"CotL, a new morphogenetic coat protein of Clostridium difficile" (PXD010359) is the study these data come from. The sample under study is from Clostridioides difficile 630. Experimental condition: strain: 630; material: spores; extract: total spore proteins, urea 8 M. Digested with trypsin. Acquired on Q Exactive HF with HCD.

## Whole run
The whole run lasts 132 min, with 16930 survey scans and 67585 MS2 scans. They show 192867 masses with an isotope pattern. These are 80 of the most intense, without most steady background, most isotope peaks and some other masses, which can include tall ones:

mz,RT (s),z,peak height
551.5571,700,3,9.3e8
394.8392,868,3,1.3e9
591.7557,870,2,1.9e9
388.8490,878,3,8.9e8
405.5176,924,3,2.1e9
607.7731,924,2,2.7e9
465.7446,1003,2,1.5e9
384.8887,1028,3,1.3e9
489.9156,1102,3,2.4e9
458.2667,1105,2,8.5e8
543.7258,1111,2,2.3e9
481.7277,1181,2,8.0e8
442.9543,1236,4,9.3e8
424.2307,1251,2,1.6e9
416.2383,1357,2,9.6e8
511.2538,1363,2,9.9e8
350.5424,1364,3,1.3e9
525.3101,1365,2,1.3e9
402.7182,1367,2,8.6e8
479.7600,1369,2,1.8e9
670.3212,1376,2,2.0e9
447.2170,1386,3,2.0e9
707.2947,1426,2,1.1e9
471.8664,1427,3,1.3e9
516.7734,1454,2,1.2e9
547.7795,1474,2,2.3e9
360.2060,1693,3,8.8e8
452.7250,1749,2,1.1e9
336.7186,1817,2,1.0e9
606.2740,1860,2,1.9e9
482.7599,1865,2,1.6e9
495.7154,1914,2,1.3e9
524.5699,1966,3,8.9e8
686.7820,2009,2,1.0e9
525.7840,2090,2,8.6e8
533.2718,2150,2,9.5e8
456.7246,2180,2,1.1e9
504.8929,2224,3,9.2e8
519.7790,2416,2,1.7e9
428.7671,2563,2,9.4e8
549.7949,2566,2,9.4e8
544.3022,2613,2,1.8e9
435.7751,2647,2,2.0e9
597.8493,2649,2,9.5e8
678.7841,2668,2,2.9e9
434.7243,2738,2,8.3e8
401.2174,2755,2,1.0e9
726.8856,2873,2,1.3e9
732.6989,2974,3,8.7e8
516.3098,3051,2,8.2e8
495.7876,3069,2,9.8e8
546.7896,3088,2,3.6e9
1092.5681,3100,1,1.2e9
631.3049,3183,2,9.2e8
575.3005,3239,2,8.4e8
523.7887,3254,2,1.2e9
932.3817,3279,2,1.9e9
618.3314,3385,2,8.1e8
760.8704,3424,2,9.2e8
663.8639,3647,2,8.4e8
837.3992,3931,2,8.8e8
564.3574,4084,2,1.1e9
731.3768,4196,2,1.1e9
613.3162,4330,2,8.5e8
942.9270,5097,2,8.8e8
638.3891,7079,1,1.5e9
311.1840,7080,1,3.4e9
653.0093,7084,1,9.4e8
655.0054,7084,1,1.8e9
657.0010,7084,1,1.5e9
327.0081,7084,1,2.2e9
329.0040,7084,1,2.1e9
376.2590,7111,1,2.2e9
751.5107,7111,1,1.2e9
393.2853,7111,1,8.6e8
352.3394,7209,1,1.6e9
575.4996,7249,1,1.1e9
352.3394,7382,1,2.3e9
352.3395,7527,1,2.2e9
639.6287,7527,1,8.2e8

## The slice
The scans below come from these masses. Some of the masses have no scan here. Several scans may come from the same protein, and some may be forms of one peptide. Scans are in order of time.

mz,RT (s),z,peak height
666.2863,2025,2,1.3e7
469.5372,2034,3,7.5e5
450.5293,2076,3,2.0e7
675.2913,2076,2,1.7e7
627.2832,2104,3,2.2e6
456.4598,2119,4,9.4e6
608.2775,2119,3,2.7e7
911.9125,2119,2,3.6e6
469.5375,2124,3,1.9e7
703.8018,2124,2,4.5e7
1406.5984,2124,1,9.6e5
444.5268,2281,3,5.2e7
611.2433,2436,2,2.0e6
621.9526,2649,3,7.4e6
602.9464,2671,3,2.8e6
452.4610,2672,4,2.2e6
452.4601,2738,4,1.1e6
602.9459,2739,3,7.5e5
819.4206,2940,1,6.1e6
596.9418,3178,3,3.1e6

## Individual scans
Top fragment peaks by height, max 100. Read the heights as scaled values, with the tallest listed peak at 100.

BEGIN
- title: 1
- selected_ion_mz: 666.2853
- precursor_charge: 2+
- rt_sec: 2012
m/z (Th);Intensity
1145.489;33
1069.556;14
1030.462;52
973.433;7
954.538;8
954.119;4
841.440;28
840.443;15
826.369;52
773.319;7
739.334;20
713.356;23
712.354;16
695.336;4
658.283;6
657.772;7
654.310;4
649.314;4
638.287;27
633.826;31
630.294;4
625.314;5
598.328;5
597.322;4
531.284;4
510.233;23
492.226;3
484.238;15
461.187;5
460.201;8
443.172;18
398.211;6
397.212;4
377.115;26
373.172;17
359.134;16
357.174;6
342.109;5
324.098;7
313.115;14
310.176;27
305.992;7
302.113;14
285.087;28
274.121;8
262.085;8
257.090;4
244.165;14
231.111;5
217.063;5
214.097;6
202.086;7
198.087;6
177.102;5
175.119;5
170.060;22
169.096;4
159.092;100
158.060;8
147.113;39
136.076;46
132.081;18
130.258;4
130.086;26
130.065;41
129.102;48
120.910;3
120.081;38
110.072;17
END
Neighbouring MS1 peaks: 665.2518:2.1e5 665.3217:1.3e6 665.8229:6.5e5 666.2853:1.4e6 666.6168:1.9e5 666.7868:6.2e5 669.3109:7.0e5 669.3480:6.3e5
Proposed sequence: WDGFSTGAHED[Dehydrated]K - 0.70 / WDGFSTGAHE[Dehydrated]DK - 0.20
Peak assignments for the leading candidate: 110.072 imm. H, 120.081 imm. F, 129.102 y1-H2O, 130.086 y1-NH3, 147.113 y1, 159.092 imm. W, 274.121 a2, 302.113 b2, 359.134 b3, 373.172 y3, 492.226 y4-H2O, 510.233 y4, 638.287 y6, 657.772 precursor-NH3++, 739.334 y7, 826.369 y8, 973.433 y9, 1030.462 y10, 1145.489 y11

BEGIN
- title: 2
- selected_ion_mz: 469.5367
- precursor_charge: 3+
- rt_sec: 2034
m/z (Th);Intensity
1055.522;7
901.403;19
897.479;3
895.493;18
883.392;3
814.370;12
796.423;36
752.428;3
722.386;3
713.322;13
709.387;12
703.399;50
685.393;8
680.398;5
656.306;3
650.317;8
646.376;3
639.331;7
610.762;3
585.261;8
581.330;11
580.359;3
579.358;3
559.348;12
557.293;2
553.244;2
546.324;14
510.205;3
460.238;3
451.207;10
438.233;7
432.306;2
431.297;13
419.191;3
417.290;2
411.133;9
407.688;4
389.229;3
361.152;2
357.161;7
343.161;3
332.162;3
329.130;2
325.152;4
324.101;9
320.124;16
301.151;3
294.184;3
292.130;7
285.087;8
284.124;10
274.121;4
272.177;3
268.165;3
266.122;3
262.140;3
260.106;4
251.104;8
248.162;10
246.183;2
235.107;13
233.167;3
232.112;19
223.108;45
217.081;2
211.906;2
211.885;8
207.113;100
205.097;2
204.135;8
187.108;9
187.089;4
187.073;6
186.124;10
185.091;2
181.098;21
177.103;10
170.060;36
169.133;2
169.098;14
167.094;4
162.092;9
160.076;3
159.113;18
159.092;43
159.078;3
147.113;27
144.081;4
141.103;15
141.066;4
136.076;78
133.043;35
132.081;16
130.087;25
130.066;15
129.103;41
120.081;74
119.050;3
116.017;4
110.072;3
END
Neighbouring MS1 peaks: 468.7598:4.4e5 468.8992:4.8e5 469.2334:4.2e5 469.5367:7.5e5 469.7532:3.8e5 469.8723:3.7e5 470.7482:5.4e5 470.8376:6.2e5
Proposed sequence: WDGFSTGAH[Carbamidomethyl]EDK - 0.60 / WDGFSTGAHE[Carbamidomethyl]DK - 0.10
Peak assignments for the leading candidate: 110.072 imm. H, 120.081 imm. F, 129.103 y1-H2O, 130.087 y1-NH3, 147.113 y1, 159.092 imm. W, 187.089 y3-H2O++, 262.140 y2, 274.121 a2, 284.124 y4-H2O++, 292.130 internal GFS, 320.124 internal DGF, 357.161 y6++, 407.688 y7++, 451.207 y8++, 553.244 y10++, 585.261 y4, 610.762 y11++, 656.306 y5, 713.322 y6, 814.370 y7, 883.392 y8-H2O, 901.403 y8

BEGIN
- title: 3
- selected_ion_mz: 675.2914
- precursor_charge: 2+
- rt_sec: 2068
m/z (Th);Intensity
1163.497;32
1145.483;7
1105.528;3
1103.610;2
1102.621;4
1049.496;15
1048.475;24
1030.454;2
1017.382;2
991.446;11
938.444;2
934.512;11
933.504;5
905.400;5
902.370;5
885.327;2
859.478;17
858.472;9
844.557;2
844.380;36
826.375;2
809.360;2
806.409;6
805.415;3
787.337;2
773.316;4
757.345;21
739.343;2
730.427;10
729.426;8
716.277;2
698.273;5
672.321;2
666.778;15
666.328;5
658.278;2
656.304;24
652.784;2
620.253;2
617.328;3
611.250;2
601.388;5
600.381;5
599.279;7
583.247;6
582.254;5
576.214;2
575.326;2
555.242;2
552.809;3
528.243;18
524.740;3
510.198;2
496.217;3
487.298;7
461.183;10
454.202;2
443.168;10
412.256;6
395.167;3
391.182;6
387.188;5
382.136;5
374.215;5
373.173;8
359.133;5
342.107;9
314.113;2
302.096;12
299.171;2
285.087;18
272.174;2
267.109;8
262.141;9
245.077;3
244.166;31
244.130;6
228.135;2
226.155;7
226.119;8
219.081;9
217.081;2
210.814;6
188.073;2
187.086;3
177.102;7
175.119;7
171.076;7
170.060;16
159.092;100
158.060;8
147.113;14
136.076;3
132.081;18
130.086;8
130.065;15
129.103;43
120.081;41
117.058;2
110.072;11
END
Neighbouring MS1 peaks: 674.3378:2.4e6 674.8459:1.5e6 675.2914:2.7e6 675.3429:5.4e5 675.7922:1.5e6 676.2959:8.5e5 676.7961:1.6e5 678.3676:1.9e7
Proposed sequence: WDGFSTGAHEDK - 0.99
Peak assignments: 110.072 imm. H, 120.081 imm. F, 129.103 y1-H2O, 130.086 y1-NH3, 147.113 y1, 159.092 imm. W, 217.081 internal ED-CO, 244.130 y2-H2O, 245.077 internal ED, 262.141 y2, 267.109 internal HE, 359.133 b3, 373.173 y3-H2O, 382.136 internal HED, 391.182 y3, 395.167 internal GAHE, 524.740 y10++, 528.243 y4, 582.254 y11++, 599.279 y5, 656.304 y6, 666.778 precursor-NH3++, 739.343 y7-H2O, 757.345 y7, 826.375 y8-H2O, 844.380 y8, 991.446 y9, 1030.454 y10-H2O, 1048.475 y10, 1145.483 y11-H2O, 1163.497 y11

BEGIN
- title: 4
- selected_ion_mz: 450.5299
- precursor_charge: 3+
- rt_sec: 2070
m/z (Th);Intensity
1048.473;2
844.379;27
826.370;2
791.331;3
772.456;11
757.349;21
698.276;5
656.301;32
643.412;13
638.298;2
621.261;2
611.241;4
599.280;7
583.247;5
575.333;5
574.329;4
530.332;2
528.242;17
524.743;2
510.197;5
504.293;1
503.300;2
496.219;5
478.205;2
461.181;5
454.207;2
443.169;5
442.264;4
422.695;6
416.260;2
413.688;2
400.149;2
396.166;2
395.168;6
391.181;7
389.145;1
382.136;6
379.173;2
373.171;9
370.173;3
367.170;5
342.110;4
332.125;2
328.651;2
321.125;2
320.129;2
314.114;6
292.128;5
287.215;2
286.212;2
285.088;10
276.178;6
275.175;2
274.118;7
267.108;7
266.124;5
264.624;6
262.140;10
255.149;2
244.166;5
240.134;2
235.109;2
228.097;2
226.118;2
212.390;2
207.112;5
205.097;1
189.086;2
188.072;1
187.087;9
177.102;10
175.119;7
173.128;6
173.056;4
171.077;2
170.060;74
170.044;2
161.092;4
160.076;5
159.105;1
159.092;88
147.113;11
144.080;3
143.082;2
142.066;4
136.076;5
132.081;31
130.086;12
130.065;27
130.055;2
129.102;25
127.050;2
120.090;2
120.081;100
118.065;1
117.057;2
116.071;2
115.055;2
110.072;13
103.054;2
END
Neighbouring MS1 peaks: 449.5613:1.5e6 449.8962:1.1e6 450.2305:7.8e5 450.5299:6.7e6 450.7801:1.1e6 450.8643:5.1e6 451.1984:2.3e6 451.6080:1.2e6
The same neutral mass as scan 3, in a different charge state and at about the same time. Shared peaks include that scan's y3, y4, y5, y6, y7, y8, y10 and y10++.
Proposed sequence: WDGFSTGAHEDK - 0.99
Peak assignments: 110.072 imm. H, 120.081 imm. F, 129.102 y1-H2O, 130.086 y1-NH3, 147.113 y1, 159.092 imm. W, 161.092 internal ST-CO, 171.077 internal ST-H2O, 173.056 internal DG, 177.102 internal GF-CO, 187.087 y3-H2O++, 189.086 internal ST, 205.097 internal GF, 207.112 internal FS-CO, 235.109 internal FS, 262.140 y2, 264.624 y4++, 266.124 internal GAH, 267.108 internal HE, 274.118 a2, 292.128 internal GFS, 328.651 y6++, 367.170 internal TGAH, 370.173 y7-H2O++, 373.171 y3-H2O, 379.173 y7++, 382.136 internal HED, 391.181 y3, 395.168 internal GAHE, 413.688 y8-H2O++, 422.695 y8++, 524.743 y10++, 528.242 y4, 599.280 y5, 638.298 y6-H2O, 656.301 y6, 757.349 y7, 826.370 y8-H2O, 844.379 y8, 1048.473 y10

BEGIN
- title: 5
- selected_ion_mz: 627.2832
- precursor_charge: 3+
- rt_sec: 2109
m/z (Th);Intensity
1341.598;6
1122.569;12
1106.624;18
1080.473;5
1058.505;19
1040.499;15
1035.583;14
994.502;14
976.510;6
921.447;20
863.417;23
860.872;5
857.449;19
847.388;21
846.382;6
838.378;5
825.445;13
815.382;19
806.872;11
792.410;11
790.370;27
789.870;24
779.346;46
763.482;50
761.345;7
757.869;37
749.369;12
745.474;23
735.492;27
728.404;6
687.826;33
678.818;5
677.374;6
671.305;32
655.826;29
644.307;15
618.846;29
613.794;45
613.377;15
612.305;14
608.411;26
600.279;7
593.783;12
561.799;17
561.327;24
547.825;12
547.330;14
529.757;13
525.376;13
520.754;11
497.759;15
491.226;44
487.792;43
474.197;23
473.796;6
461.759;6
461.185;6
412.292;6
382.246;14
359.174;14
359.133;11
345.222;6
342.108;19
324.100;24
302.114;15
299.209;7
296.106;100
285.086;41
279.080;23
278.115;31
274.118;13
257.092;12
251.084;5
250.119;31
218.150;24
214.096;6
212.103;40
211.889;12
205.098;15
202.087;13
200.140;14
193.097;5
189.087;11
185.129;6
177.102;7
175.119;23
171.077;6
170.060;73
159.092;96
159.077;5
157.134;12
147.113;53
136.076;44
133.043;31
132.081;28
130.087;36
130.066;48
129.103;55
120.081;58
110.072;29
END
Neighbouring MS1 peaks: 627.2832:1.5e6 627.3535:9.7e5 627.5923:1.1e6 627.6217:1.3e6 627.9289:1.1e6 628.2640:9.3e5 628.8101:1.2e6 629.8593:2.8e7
Relative to scan 3, the neutral mass is about 530.26 Da heavier. The peaks in common include scan 3's b3. Moved by the same mass, divided by the ion's charge: that scan's y1 to 677.374 (y5 here), y2 to 792.410 (y6 here), y3 to 921.447 (y7 here), y4 to 1058.505 (y8 here), y10++ to 789.870 (y14++ here).
Proposed sequence: WDGFSTGAHEDK[Carbamidomethyl]M[Oxidation]GIR - 0.75
Peak assignments: 110.072 imm. H, 120.081 imm. F, 159.092 imm. W, 175.119 y1, 274.118 a2, 302.114 b2, 345.222 y3, 359.133 b3, 497.759 y8-CH4SO++, 520.754 y8-H2O++, 529.757 y8++, 593.783 y10++, 613.377 y5-CH4SO, 644.307 y11++, 655.826 y12-CH4SO++, 677.374 y5, 678.818 y12-H2O++, 687.826 y12++, 728.404 y6-CH4SO, 757.869 y14-CH4SO++, 761.345 y13++, 789.870 y14++, 790.370 y14++ isotope, 792.410 y6, 815.382 y15-CH4SO++, 838.378 y15-H2O++, 847.388 y15++, 857.449 y7-CH4SO, 921.447 y7, 994.502 y8-CH4SO, 1040.499 y8-H2O, 1058.505 y8, 1122.569 y10-CH4SO

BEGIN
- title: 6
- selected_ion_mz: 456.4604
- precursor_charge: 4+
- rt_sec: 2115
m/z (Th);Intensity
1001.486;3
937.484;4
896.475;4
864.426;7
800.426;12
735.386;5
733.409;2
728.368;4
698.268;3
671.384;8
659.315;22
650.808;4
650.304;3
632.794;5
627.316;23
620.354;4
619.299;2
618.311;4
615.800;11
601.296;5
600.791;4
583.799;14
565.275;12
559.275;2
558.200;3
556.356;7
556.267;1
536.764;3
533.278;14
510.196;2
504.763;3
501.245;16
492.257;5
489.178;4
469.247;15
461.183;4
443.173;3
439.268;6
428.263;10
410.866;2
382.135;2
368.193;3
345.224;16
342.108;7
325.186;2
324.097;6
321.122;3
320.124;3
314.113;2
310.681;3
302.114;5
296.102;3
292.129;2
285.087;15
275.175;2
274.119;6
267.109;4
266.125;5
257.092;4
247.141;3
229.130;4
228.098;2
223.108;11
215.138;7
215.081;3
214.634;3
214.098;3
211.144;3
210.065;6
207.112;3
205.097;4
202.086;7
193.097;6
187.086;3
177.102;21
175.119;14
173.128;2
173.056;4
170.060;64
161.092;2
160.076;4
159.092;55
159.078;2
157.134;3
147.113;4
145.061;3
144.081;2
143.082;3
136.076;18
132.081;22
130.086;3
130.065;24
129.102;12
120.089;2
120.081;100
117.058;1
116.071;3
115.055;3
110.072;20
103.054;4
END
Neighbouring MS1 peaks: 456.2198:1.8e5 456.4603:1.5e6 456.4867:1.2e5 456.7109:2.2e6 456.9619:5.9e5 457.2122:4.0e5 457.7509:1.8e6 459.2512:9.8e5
Against scan 3, the neutral mass is about 473.24 Da heavier. Shifted by that mass: that scan's y1 to 620.354 (y5 here), y2 to 735.386 (y6 here), y3 to 864.426 (y7 here), y4 to 1001.486 (y8 here).
Proposed sequence: WDGFSTGAHEDKM[Oxidation]GIR - 0.99
Peak assignments: 110.072 imm. H, 120.081 imm. F, 159.092 imm. W, 175.119 y1, 266.125 internal GAH, 274.119 a2, 292.129 internal GFS, 302.114 b2, 310.681 y5++, 320.124 internal DGF, 345.224 y3, 368.193 y6++, 382.135 internal HED, 410.866 y11+++, 428.263 y4-CH4SO, 469.247 y8-CH4SO++, 492.257 y4, 501.245 y8++, 504.763 y9-CH4SO++, 533.278 y10-CH4SO++, 536.764 y9++, 556.267 y10-H2O++, 556.356 y5-CH4SO, 565.275 y10++, 583.799 y11-CH4SO++, 615.800 y11++, 620.354 y5, 627.316 y12-CH4SO++, 650.304 y12-H2O++, 650.808 y12-NH3++, 659.315 y12++, 671.384 y6-CH4SO, 735.386 y6, 800.426 y7-CH4SO, 864.426 y7, 937.484 y8-CH4SO, 1001.486 y8

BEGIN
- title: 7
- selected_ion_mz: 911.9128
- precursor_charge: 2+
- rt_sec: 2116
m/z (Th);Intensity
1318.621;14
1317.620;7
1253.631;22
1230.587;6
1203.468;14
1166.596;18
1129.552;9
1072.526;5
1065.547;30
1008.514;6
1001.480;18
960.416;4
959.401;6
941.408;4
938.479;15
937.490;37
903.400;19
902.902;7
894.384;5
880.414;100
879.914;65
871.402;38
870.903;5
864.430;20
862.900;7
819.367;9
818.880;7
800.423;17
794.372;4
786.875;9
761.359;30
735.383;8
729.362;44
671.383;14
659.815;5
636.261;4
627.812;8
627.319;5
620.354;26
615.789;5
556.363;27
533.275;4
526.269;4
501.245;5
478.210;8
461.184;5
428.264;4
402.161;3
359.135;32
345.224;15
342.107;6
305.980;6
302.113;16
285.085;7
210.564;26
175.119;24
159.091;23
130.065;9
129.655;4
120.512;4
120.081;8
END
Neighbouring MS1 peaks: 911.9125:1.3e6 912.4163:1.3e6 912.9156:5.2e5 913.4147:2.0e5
The same neutral mass as scan 6, in a different charge state and at about the same time. The peaks in common include that scan's b2, y1, y3, y5, y6, y7, y8 and y8++.
Proposed sequence: WDGFSTGAHEDKM[Oxidation]GIR - 0.99
Peak assignments: 120.081 imm. F, 159.091 imm. W, 175.119 y1, 302.113 b2, 345.224 y3, 359.135 b3, 428.264 y4-CH4SO, 501.245 y8++, 620.354 y5, 671.383 y6-CH4SO, 729.362 y14-CH4SO++, 735.383 y6, 761.359 y14++, 786.875 y15-CH4SO++, 800.423 y7-CH4SO, 818.880 y15++, 864.430 y7, 879.914 precursor-CH4SO++, 880.414 precursor-CH4SO++ isotope, 902.902 precursor-H2O++, 903.400 precursor-NH3++, 937.490 y8-CH4SO, 959.401 b9, 1001.480 y8, 1065.547 y10-CH4SO, 1072.526 y9, 1129.552 y10, 1166.596 y11-CH4SO, 1203.468 b11, 1230.587 y11, 1253.631 y12-CH4SO, 1317.620 y12

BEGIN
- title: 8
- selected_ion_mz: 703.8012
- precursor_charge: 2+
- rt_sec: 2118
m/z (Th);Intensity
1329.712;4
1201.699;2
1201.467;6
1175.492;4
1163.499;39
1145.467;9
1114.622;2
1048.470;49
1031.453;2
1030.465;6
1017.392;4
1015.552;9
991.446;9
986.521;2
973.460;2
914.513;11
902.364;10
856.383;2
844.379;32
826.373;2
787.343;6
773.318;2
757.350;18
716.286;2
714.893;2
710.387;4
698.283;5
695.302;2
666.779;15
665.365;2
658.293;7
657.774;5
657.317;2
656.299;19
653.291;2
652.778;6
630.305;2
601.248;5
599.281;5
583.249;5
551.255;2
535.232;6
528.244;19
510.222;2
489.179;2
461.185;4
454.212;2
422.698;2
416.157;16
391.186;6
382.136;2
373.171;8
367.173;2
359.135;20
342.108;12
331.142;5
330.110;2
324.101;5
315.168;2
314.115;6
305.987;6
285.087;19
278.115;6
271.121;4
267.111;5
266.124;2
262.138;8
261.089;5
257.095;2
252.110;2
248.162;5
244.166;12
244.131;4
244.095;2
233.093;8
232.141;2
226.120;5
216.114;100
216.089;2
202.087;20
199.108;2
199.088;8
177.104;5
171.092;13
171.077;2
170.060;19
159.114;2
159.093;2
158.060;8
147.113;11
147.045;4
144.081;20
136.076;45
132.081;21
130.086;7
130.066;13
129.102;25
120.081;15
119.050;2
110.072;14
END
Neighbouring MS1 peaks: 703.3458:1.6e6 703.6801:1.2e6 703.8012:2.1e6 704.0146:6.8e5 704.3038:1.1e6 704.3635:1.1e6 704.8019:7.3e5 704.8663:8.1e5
Compared with scan 3, the neutral mass is about 57.02 Da heavier. Recurring here: scan 3's y4, y5, y6, y7, y8, y9, y10 and y11. Moved by the same mass: scan 3's b3 to 416.157.
Proposed sequence: [Carbamidomethyl]-WDGFSTGAHEDK - 0.85
Peak assignments: 110.072 imm. H, 120.081 imm. F, 129.102 y1-H2O, 130.086 y1-NH3, 147.113 y1, 159.093 imm. W, 216.114 a1, 244.131 y2-H2O, 262.138 y2, 266.124 internal GAH, 267.111 internal HE, 331.142 a2, 359.135 b2, 367.173 internal TGAH, 373.171 y3-H2O, 382.136 internal HED, 391.186 y3, 416.157 b3, 422.698 y8++, 528.244 y4, 599.281 y5, 656.299 y6, 757.350 y7, 826.373 y8-H2O, 844.379 y8, 991.446 y9, 1030.465 y10-H2O, 1031.453 y10-NH3, 1048.470 y10, 1145.467 b10, 1163.499 y11

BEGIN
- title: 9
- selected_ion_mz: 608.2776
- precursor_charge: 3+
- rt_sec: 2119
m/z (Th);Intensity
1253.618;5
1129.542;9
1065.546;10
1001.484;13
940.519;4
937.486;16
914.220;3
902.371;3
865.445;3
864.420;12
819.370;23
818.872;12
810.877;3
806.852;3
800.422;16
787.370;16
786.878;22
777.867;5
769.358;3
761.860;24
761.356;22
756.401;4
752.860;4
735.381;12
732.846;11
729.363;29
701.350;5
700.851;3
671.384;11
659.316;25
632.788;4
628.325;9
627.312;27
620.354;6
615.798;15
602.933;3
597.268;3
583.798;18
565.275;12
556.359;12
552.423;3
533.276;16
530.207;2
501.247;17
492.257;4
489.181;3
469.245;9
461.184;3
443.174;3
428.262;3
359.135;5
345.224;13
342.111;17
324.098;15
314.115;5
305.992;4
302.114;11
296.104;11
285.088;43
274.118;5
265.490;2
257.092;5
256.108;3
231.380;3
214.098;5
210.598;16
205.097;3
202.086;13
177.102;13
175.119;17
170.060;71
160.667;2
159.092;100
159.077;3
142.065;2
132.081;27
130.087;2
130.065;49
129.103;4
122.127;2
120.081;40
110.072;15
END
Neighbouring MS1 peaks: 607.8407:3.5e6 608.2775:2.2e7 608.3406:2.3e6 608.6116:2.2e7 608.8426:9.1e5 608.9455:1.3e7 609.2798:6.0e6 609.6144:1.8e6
Same neutral mass as scan 7, in a different charge state and at about the same time. The peaks in common include scan 7's y5, y6, y7, y8, y8++, y10, y14++ and y15++.
Proposed sequence: WDGFSTGAHEDKM[Oxidation]GIR - 0.99
Peak assignments: 110.072 imm. H, 120.081 imm. F, 159.092 imm. W, 175.119 y1, 274.118 a2, 302.114 b2, 345.224 y3, 359.135 b3, 428.262 y4-CH4SO, 469.245 y8-CH4SO++, 492.257 y4, 501.247 y8++, 533.276 y10-CH4SO++, 556.359 y5-CH4SO, 565.275 y10++, 583.798 y11-CH4SO++, 615.798 y11++, 620.354 y5, 627.312 y12-CH4SO++, 659.316 y12++, 671.384 y6-CH4SO, 700.851 y13-CH4SO++, 729.363 y14-CH4SO++, 732.846 y13++, 735.381 y6, 761.356 y14++, 761.860 y14++ isotope, 786.878 y15-CH4SO++, 800.422 y7-CH4SO, 818.872 y15++, 819.370 y15++ isotope, 864.420 y7, 937.486 y8-CH4SO, 1001.484 y8, 1065.546 y10-CH4SO, 1129.542 y10, 1253.618 y12-CH4SO

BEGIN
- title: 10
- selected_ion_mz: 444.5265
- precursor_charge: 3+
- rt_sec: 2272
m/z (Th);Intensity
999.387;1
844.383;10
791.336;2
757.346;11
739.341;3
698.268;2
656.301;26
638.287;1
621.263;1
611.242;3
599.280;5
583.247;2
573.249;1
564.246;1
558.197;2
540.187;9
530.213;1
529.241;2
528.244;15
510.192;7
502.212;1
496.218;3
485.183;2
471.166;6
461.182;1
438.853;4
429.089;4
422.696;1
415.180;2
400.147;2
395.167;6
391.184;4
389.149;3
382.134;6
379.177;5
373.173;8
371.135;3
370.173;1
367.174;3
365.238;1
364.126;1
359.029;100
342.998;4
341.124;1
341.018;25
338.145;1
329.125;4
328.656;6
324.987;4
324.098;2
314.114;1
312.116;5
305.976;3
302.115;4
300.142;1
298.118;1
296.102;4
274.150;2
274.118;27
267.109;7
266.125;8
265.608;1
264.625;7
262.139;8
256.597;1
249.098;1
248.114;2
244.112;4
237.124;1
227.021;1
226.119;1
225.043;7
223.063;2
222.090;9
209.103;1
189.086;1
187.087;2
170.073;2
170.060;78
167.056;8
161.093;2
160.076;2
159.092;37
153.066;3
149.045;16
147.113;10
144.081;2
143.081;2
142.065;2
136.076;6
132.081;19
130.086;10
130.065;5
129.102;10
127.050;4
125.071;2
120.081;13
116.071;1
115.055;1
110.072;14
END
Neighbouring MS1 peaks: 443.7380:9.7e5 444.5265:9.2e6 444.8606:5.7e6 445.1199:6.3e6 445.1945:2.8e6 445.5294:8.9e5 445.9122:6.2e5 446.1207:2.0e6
Compared with scan 4, the neutral mass is about 18.01 Da lighter. The peaks in common include that scan's y4++, y5, y6, y6++, y7, y7++, y8 and y8++.
Proposed sequence: WD[Dehydrated]GFSTGAHEDK - 0.55
Peak assignments: 110.072 imm. H, 120.081 imm. F, 129.102 y1-H2O, 130.086 y1-NH3, 147.113 y1, 159.092 imm. W, 187.087 y3-H2O++, 262.139 y2, 264.625 y4++, 266.125 internal GAH, 300.142 y5++, 302.115 internal D[Dehydrated]GF, 328.656 y6++, 338.145 internal AHE, 341.124 b3, 364.126 internal HED-H2O, 367.174 internal TGAH, 370.173 y7-H2O++, 373.173 y3-H2O, 379.177 y7++, 382.134 internal HED, 389.149 internal D[Dehydrated]GFS, 391.184 y3, 395.167 internal GAHE, 422.696 y8++, 438.853 precursor-NH3+++, 528.244 y4, 564.246 y11-H2O++, 573.249 y11++, 599.280 y5, 638.287 y6-H2O, 656.301 y6, 739.341 y7-H2O, 757.346 y7, 844.383 y8

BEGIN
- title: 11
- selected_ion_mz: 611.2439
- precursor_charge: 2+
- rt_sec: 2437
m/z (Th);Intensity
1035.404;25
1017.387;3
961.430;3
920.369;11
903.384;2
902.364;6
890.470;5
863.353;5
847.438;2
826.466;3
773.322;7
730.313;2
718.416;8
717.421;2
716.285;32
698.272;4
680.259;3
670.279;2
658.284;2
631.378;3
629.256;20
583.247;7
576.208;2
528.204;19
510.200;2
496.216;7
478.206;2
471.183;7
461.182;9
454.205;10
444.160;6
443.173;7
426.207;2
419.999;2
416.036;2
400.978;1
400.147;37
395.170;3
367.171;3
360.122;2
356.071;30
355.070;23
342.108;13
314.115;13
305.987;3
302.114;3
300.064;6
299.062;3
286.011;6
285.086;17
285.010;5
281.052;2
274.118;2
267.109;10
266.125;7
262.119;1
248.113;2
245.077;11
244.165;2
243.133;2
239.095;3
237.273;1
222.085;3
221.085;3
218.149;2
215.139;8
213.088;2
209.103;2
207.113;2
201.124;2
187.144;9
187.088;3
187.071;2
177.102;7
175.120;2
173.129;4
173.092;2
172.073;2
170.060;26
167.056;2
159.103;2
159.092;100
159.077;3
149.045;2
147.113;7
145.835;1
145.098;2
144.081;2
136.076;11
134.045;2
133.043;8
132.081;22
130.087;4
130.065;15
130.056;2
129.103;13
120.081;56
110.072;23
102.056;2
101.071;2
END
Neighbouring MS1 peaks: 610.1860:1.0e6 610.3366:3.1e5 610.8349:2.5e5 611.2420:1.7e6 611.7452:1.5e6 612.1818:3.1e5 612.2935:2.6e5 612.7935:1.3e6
Compared with scan 4, this peptide measures about 128.09 Da lighter. Moved by the same mass: scan 4's y2 to 134.045 (y1 here), y4 to 400.147 (y3 here), y5 to 471.183 (y4 here), y6 to 528.204 (y5 here), y7 to 629.256 (y6 here).
Proposed sequence: WDGFSTGAHED - 0.99
Peak assignments: 102.056 imm. E, 110.072 imm. H, 120.081 imm. F, 134.045 y1, 159.077 internal TG, 159.092 imm. W, 209.103 internal AH, 245.077 y2-H2O, 266.125 internal GAH, 267.109 internal HE, 274.118 a2, 302.114 b2, 367.171 internal TGAH, 395.170 internal GAHE, 400.147 y3, 471.183 y4, 510.200 y5-H2O, 528.204 y5, 629.256 y6, 698.272 y7-H2O, 716.285 y7, 863.353 y8, 902.364 y9-H2O, 920.369 y9, 1017.387 y10-H2O, 1035.404 y10

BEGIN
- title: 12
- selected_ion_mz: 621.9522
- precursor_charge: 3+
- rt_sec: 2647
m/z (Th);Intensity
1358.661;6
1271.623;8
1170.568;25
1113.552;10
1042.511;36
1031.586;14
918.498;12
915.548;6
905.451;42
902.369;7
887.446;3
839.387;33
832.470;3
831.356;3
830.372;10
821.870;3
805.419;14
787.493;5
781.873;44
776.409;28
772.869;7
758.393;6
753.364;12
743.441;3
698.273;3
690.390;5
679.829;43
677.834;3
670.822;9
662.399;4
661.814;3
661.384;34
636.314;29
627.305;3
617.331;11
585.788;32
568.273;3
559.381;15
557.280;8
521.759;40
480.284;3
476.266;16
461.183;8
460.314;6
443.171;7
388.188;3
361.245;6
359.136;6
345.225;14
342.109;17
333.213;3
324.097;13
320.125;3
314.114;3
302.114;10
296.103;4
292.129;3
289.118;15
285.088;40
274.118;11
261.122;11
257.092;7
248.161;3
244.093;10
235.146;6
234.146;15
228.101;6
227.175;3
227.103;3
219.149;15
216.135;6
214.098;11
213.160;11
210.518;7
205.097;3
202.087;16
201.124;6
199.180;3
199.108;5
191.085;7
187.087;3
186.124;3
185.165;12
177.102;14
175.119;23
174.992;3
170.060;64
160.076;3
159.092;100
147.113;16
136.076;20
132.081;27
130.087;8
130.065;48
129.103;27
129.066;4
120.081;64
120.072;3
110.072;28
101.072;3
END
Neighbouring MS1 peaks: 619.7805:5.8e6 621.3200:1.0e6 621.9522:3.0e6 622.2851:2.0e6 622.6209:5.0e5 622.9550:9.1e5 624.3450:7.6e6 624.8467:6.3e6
Compared with scan 6, this peptide measures about 41.02 Da heavier. Recurring here: that scan's b2, y1 and y3. Moved by the same mass, divided by the ion's charge: scan 6's y5 to 661.384, y6 to 776.409, y7 to 905.451, y8 to 1042.511, y8++ to 521.759.
Proposed sequence: WDGFSTGAHEDK[Carbamidomethyl]MGIR - 0.90
Peak assignments: 101.072 internal GA-CO, 110.072 imm. H, 120.081 imm. F, 129.066 internal GA, 159.092 imm. W, 175.119 y1, 177.102 internal GF-CO, 205.097 internal GF, 274.118 a2, 292.129 internal GFS, 302.114 b2, 320.125 internal DGF, 345.225 y3, 359.136 b3, 476.266 y4, 521.759 y8++, 557.280 y9++, 585.788 y10++, 627.305 y11-H2O++, 636.314 y11++, 661.384 y5, 670.822 y12-H2O++, 679.829 y12++, 753.364 y13++, 758.393 y6-H2O, 772.869 y14-H2O++, 776.409 y6, 781.873 y14++, 839.387 y15++, 887.446 y7-H2O, 905.451 y7, 1042.511 y8, 1113.552 y9, 1170.568 y10, 1271.623 y11, 1358.661 y12

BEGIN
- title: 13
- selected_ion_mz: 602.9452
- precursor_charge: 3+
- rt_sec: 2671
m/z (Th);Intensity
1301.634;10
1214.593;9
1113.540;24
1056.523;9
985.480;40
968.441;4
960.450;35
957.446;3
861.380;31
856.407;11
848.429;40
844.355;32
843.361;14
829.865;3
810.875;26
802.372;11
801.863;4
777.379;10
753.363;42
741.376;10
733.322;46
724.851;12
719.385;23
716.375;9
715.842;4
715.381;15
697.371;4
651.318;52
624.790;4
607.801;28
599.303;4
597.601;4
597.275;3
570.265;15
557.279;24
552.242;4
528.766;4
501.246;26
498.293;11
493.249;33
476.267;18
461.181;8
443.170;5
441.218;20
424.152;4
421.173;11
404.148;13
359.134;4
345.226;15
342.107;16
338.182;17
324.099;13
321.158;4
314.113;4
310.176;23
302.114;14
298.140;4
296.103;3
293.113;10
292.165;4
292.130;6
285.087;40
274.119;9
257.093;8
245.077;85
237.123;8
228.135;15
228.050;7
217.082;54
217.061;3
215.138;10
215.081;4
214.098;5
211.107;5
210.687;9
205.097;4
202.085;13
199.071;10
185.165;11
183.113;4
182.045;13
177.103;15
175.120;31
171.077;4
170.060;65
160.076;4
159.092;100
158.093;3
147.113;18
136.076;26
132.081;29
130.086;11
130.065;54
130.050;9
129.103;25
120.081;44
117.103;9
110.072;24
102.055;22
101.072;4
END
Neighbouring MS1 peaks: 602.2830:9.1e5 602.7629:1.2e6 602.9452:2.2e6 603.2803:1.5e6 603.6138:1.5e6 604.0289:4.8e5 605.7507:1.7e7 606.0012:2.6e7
Relative to scan 12, this peptide measures about 57.02 Da lighter. Recurring here: that scan's b2, b3, y1, y3 and y4. Moved by the same mass, divided by the ion's charge: scan 12's y6 to 719.385, y7 to 848.429, y8 to 985.480, y8++ to 493.249, y9 to 1056.523.
Proposed sequence: WDGFSTGAHEDKMGIR - 0.99
Peak assignments: 102.055 imm. E, 110.072 imm. H, 120.081 imm. F, 158.093 y1-NH3, 159.092 imm. W, 175.120 y1, 274.119 a2, 292.130 internal GFS, 302.114 b2, 345.226 y3, 359.134 b3, 476.267 y4, 493.249 y8++, 528.766 y9++, 557.279 y10++, 597.275 precursor-NH3+++, 607.801 y11++, 651.318 y12++, 715.842 y13-H2O++, 719.385 y6, 724.851 y13++, 753.363 y14++, 801.863 y15-H2O++, 802.372 y15-NH3++, 810.875 y15++, 848.429 y7, 985.480 y8, 1056.523 y9, 1113.540 y10, 1214.593 y11, 1301.634 y12

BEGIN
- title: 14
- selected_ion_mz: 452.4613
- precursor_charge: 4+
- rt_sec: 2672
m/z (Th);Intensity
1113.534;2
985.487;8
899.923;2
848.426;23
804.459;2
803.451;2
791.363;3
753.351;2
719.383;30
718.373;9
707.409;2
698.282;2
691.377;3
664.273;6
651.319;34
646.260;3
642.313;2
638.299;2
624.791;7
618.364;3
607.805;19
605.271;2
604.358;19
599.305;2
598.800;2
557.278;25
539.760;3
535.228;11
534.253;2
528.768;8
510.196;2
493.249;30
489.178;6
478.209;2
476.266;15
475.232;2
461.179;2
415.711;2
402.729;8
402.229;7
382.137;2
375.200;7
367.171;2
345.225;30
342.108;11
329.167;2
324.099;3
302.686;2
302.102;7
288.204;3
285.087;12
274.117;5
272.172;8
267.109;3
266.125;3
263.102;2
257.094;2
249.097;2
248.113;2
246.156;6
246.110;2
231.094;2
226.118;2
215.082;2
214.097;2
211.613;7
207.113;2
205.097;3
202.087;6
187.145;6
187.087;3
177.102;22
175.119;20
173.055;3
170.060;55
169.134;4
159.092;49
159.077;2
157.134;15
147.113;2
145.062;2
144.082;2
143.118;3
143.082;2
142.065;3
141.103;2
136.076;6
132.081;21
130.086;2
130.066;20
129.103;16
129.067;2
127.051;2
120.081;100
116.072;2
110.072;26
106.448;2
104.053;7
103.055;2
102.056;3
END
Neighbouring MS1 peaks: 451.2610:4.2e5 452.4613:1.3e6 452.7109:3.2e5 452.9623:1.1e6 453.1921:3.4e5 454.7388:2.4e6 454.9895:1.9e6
Same neutral mass as scan 13, at another charge and at about the same time. The peaks in common include scan 13's y8, y8++, y9++, y10, y10++, y11++, y12++ and y14++.
Proposed sequence: WDGFSTGAHEDKMGIR - 0.99
Peak assignments: 102.056 imm. E, 104.053 imm. M, 110.072 imm. H, 120.081 imm. F, 129.067 internal GA, 145.062 internal DG-CO, 159.077 internal TG, 159.092 imm. W, 173.055 internal DG, 175.119 y1, 177.102 internal GF-CO, 205.097 internal GF, 246.110 internal STG, 249.097 internal HE-H2O, 266.125 internal GAH, 267.109 internal HE, 274.117 a2, 288.204 y2, 302.686 y5++, 329.167 y8+++, 345.225 y3, 367.171 internal TGAH, 382.137 internal HED, 415.711 y7-H2O++, 476.266 y4, 493.249 y8++, 528.768 y9++, 557.278 y10++, 598.800 y11-H2O++, 599.305 y11-H2O++ isotope, 604.358 y5, 607.805 y11++, 642.313 y12-H2O++, 651.319 y12++, 719.383 y6, 753.351 y14++, 848.426 y7, 985.487 y8, 1113.534 y10

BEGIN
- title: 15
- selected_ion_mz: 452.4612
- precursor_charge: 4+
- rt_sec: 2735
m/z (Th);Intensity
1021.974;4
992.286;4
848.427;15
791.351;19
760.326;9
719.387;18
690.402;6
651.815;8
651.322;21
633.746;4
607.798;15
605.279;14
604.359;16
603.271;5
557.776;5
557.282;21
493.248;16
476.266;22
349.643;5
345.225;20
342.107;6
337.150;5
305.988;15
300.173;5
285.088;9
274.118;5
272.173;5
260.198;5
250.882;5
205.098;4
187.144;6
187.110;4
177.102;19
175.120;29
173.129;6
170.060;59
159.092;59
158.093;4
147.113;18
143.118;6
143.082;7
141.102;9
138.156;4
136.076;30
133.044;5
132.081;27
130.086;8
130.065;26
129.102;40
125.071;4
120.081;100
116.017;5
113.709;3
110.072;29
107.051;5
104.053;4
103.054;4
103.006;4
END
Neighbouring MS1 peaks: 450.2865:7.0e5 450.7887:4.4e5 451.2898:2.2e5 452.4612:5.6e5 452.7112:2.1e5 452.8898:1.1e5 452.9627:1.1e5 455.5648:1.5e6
Same precursor as scan 14. Shared peaks include that scan's y4, y5, y6, y7, y8++, y10++, y11++ and y12++.
Proposed sequence: WDGFSTGAHEDKMGIR - 0.99
Peak assignments: 104.053 imm. M, 110.072 imm. H, 120.081 imm. F, 158.093 y1-NH3, 159.092 imm. W, 175.120 y1, 177.102 internal GF-CO, 205.098 internal GF, 274.118 a2, 345.225 y3, 476.266 y4, 493.248 y8++, 557.282 y10++, 604.359 y5, 607.798 y11++, 651.322 y12++, 719.387 y6, 760.326 b14++, 848.427 y7

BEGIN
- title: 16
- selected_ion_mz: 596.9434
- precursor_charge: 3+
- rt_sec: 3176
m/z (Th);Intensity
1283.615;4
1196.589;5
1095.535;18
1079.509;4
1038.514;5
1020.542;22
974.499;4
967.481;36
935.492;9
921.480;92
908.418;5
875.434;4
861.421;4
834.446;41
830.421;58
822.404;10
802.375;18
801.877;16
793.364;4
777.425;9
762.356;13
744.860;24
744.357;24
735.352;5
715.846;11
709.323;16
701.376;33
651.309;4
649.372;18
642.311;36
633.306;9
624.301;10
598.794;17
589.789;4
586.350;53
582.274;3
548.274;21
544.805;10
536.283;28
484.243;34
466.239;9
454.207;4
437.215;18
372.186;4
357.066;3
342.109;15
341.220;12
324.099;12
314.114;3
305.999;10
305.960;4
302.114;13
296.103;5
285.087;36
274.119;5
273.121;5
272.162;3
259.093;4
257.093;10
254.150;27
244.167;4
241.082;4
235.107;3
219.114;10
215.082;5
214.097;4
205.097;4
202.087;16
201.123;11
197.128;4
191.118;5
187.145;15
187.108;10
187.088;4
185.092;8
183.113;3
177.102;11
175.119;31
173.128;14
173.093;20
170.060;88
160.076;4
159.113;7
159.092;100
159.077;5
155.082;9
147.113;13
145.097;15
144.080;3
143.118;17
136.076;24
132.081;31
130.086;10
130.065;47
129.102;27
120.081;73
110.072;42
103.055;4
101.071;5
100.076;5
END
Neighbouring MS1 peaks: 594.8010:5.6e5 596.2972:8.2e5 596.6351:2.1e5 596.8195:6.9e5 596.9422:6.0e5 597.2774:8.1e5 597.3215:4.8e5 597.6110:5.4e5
Proposed sequence: unknown

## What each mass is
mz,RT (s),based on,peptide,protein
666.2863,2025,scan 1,WDGFSTGAHED[Dehydrated]K (site uncertain),acdB
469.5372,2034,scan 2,WDGFSTGAH[Carbamidomethyl]EDK (uncertain),"acdB, if the peptide is right"
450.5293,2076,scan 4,WDGFSTGAHEDK,acdB
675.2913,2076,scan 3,WDGFSTGAHEDK,acdB
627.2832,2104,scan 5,WDGFSTGAHEDK[Carbamidomethyl]M[Oxidation]GIR (uncertain),"acdB, if the peptide is right"
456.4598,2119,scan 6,WDGFSTGAHEDKM[Oxidation]GIR,acdB
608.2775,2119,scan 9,WDGFSTGAHEDKM[Oxidation]GIR,acdB
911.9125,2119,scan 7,WDGFSTGAHEDKM[Oxidation]GIR,acdB
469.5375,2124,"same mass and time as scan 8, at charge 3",[Carbamidomethyl]-WDGFSTGAHEDK,acdB
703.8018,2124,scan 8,[Carbamidomethyl]-WDGFSTGAHEDK,acdB
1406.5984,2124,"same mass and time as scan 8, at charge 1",[Carbamidomethyl]-WDGFSTGAHEDK,acdB
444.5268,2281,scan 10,WD[Dehydrated]GFSTGAHEDK (uncertain),"acdB, if the peptide is right"
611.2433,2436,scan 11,WDGFSTGAHED,acdB
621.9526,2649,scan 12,WDGFSTGAHEDK[Carbamidomethyl]MGIR,acdB
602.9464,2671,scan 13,WDGFSTGAHEDKMGIR,acdB
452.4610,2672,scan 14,WDGFSTGAHEDKMGIR,acdB
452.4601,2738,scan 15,WDGFSTGAHEDKMGIR,acdB
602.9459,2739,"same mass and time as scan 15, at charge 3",WDGFSTGAHEDKMGIR,acdB
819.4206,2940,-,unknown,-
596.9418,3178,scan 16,unknown,-

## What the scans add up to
- Scans 1, 3, 4, 6, 7, 8, 9, 11, 12, 13, 14 and 15: 3 peptides of Acyl-CoA dehydrogenase, short-chain specific (acdB, Q188I5). These scans cover residues 188-203 of its 377 residues. Scans 2, 5 and 10 may belong here too.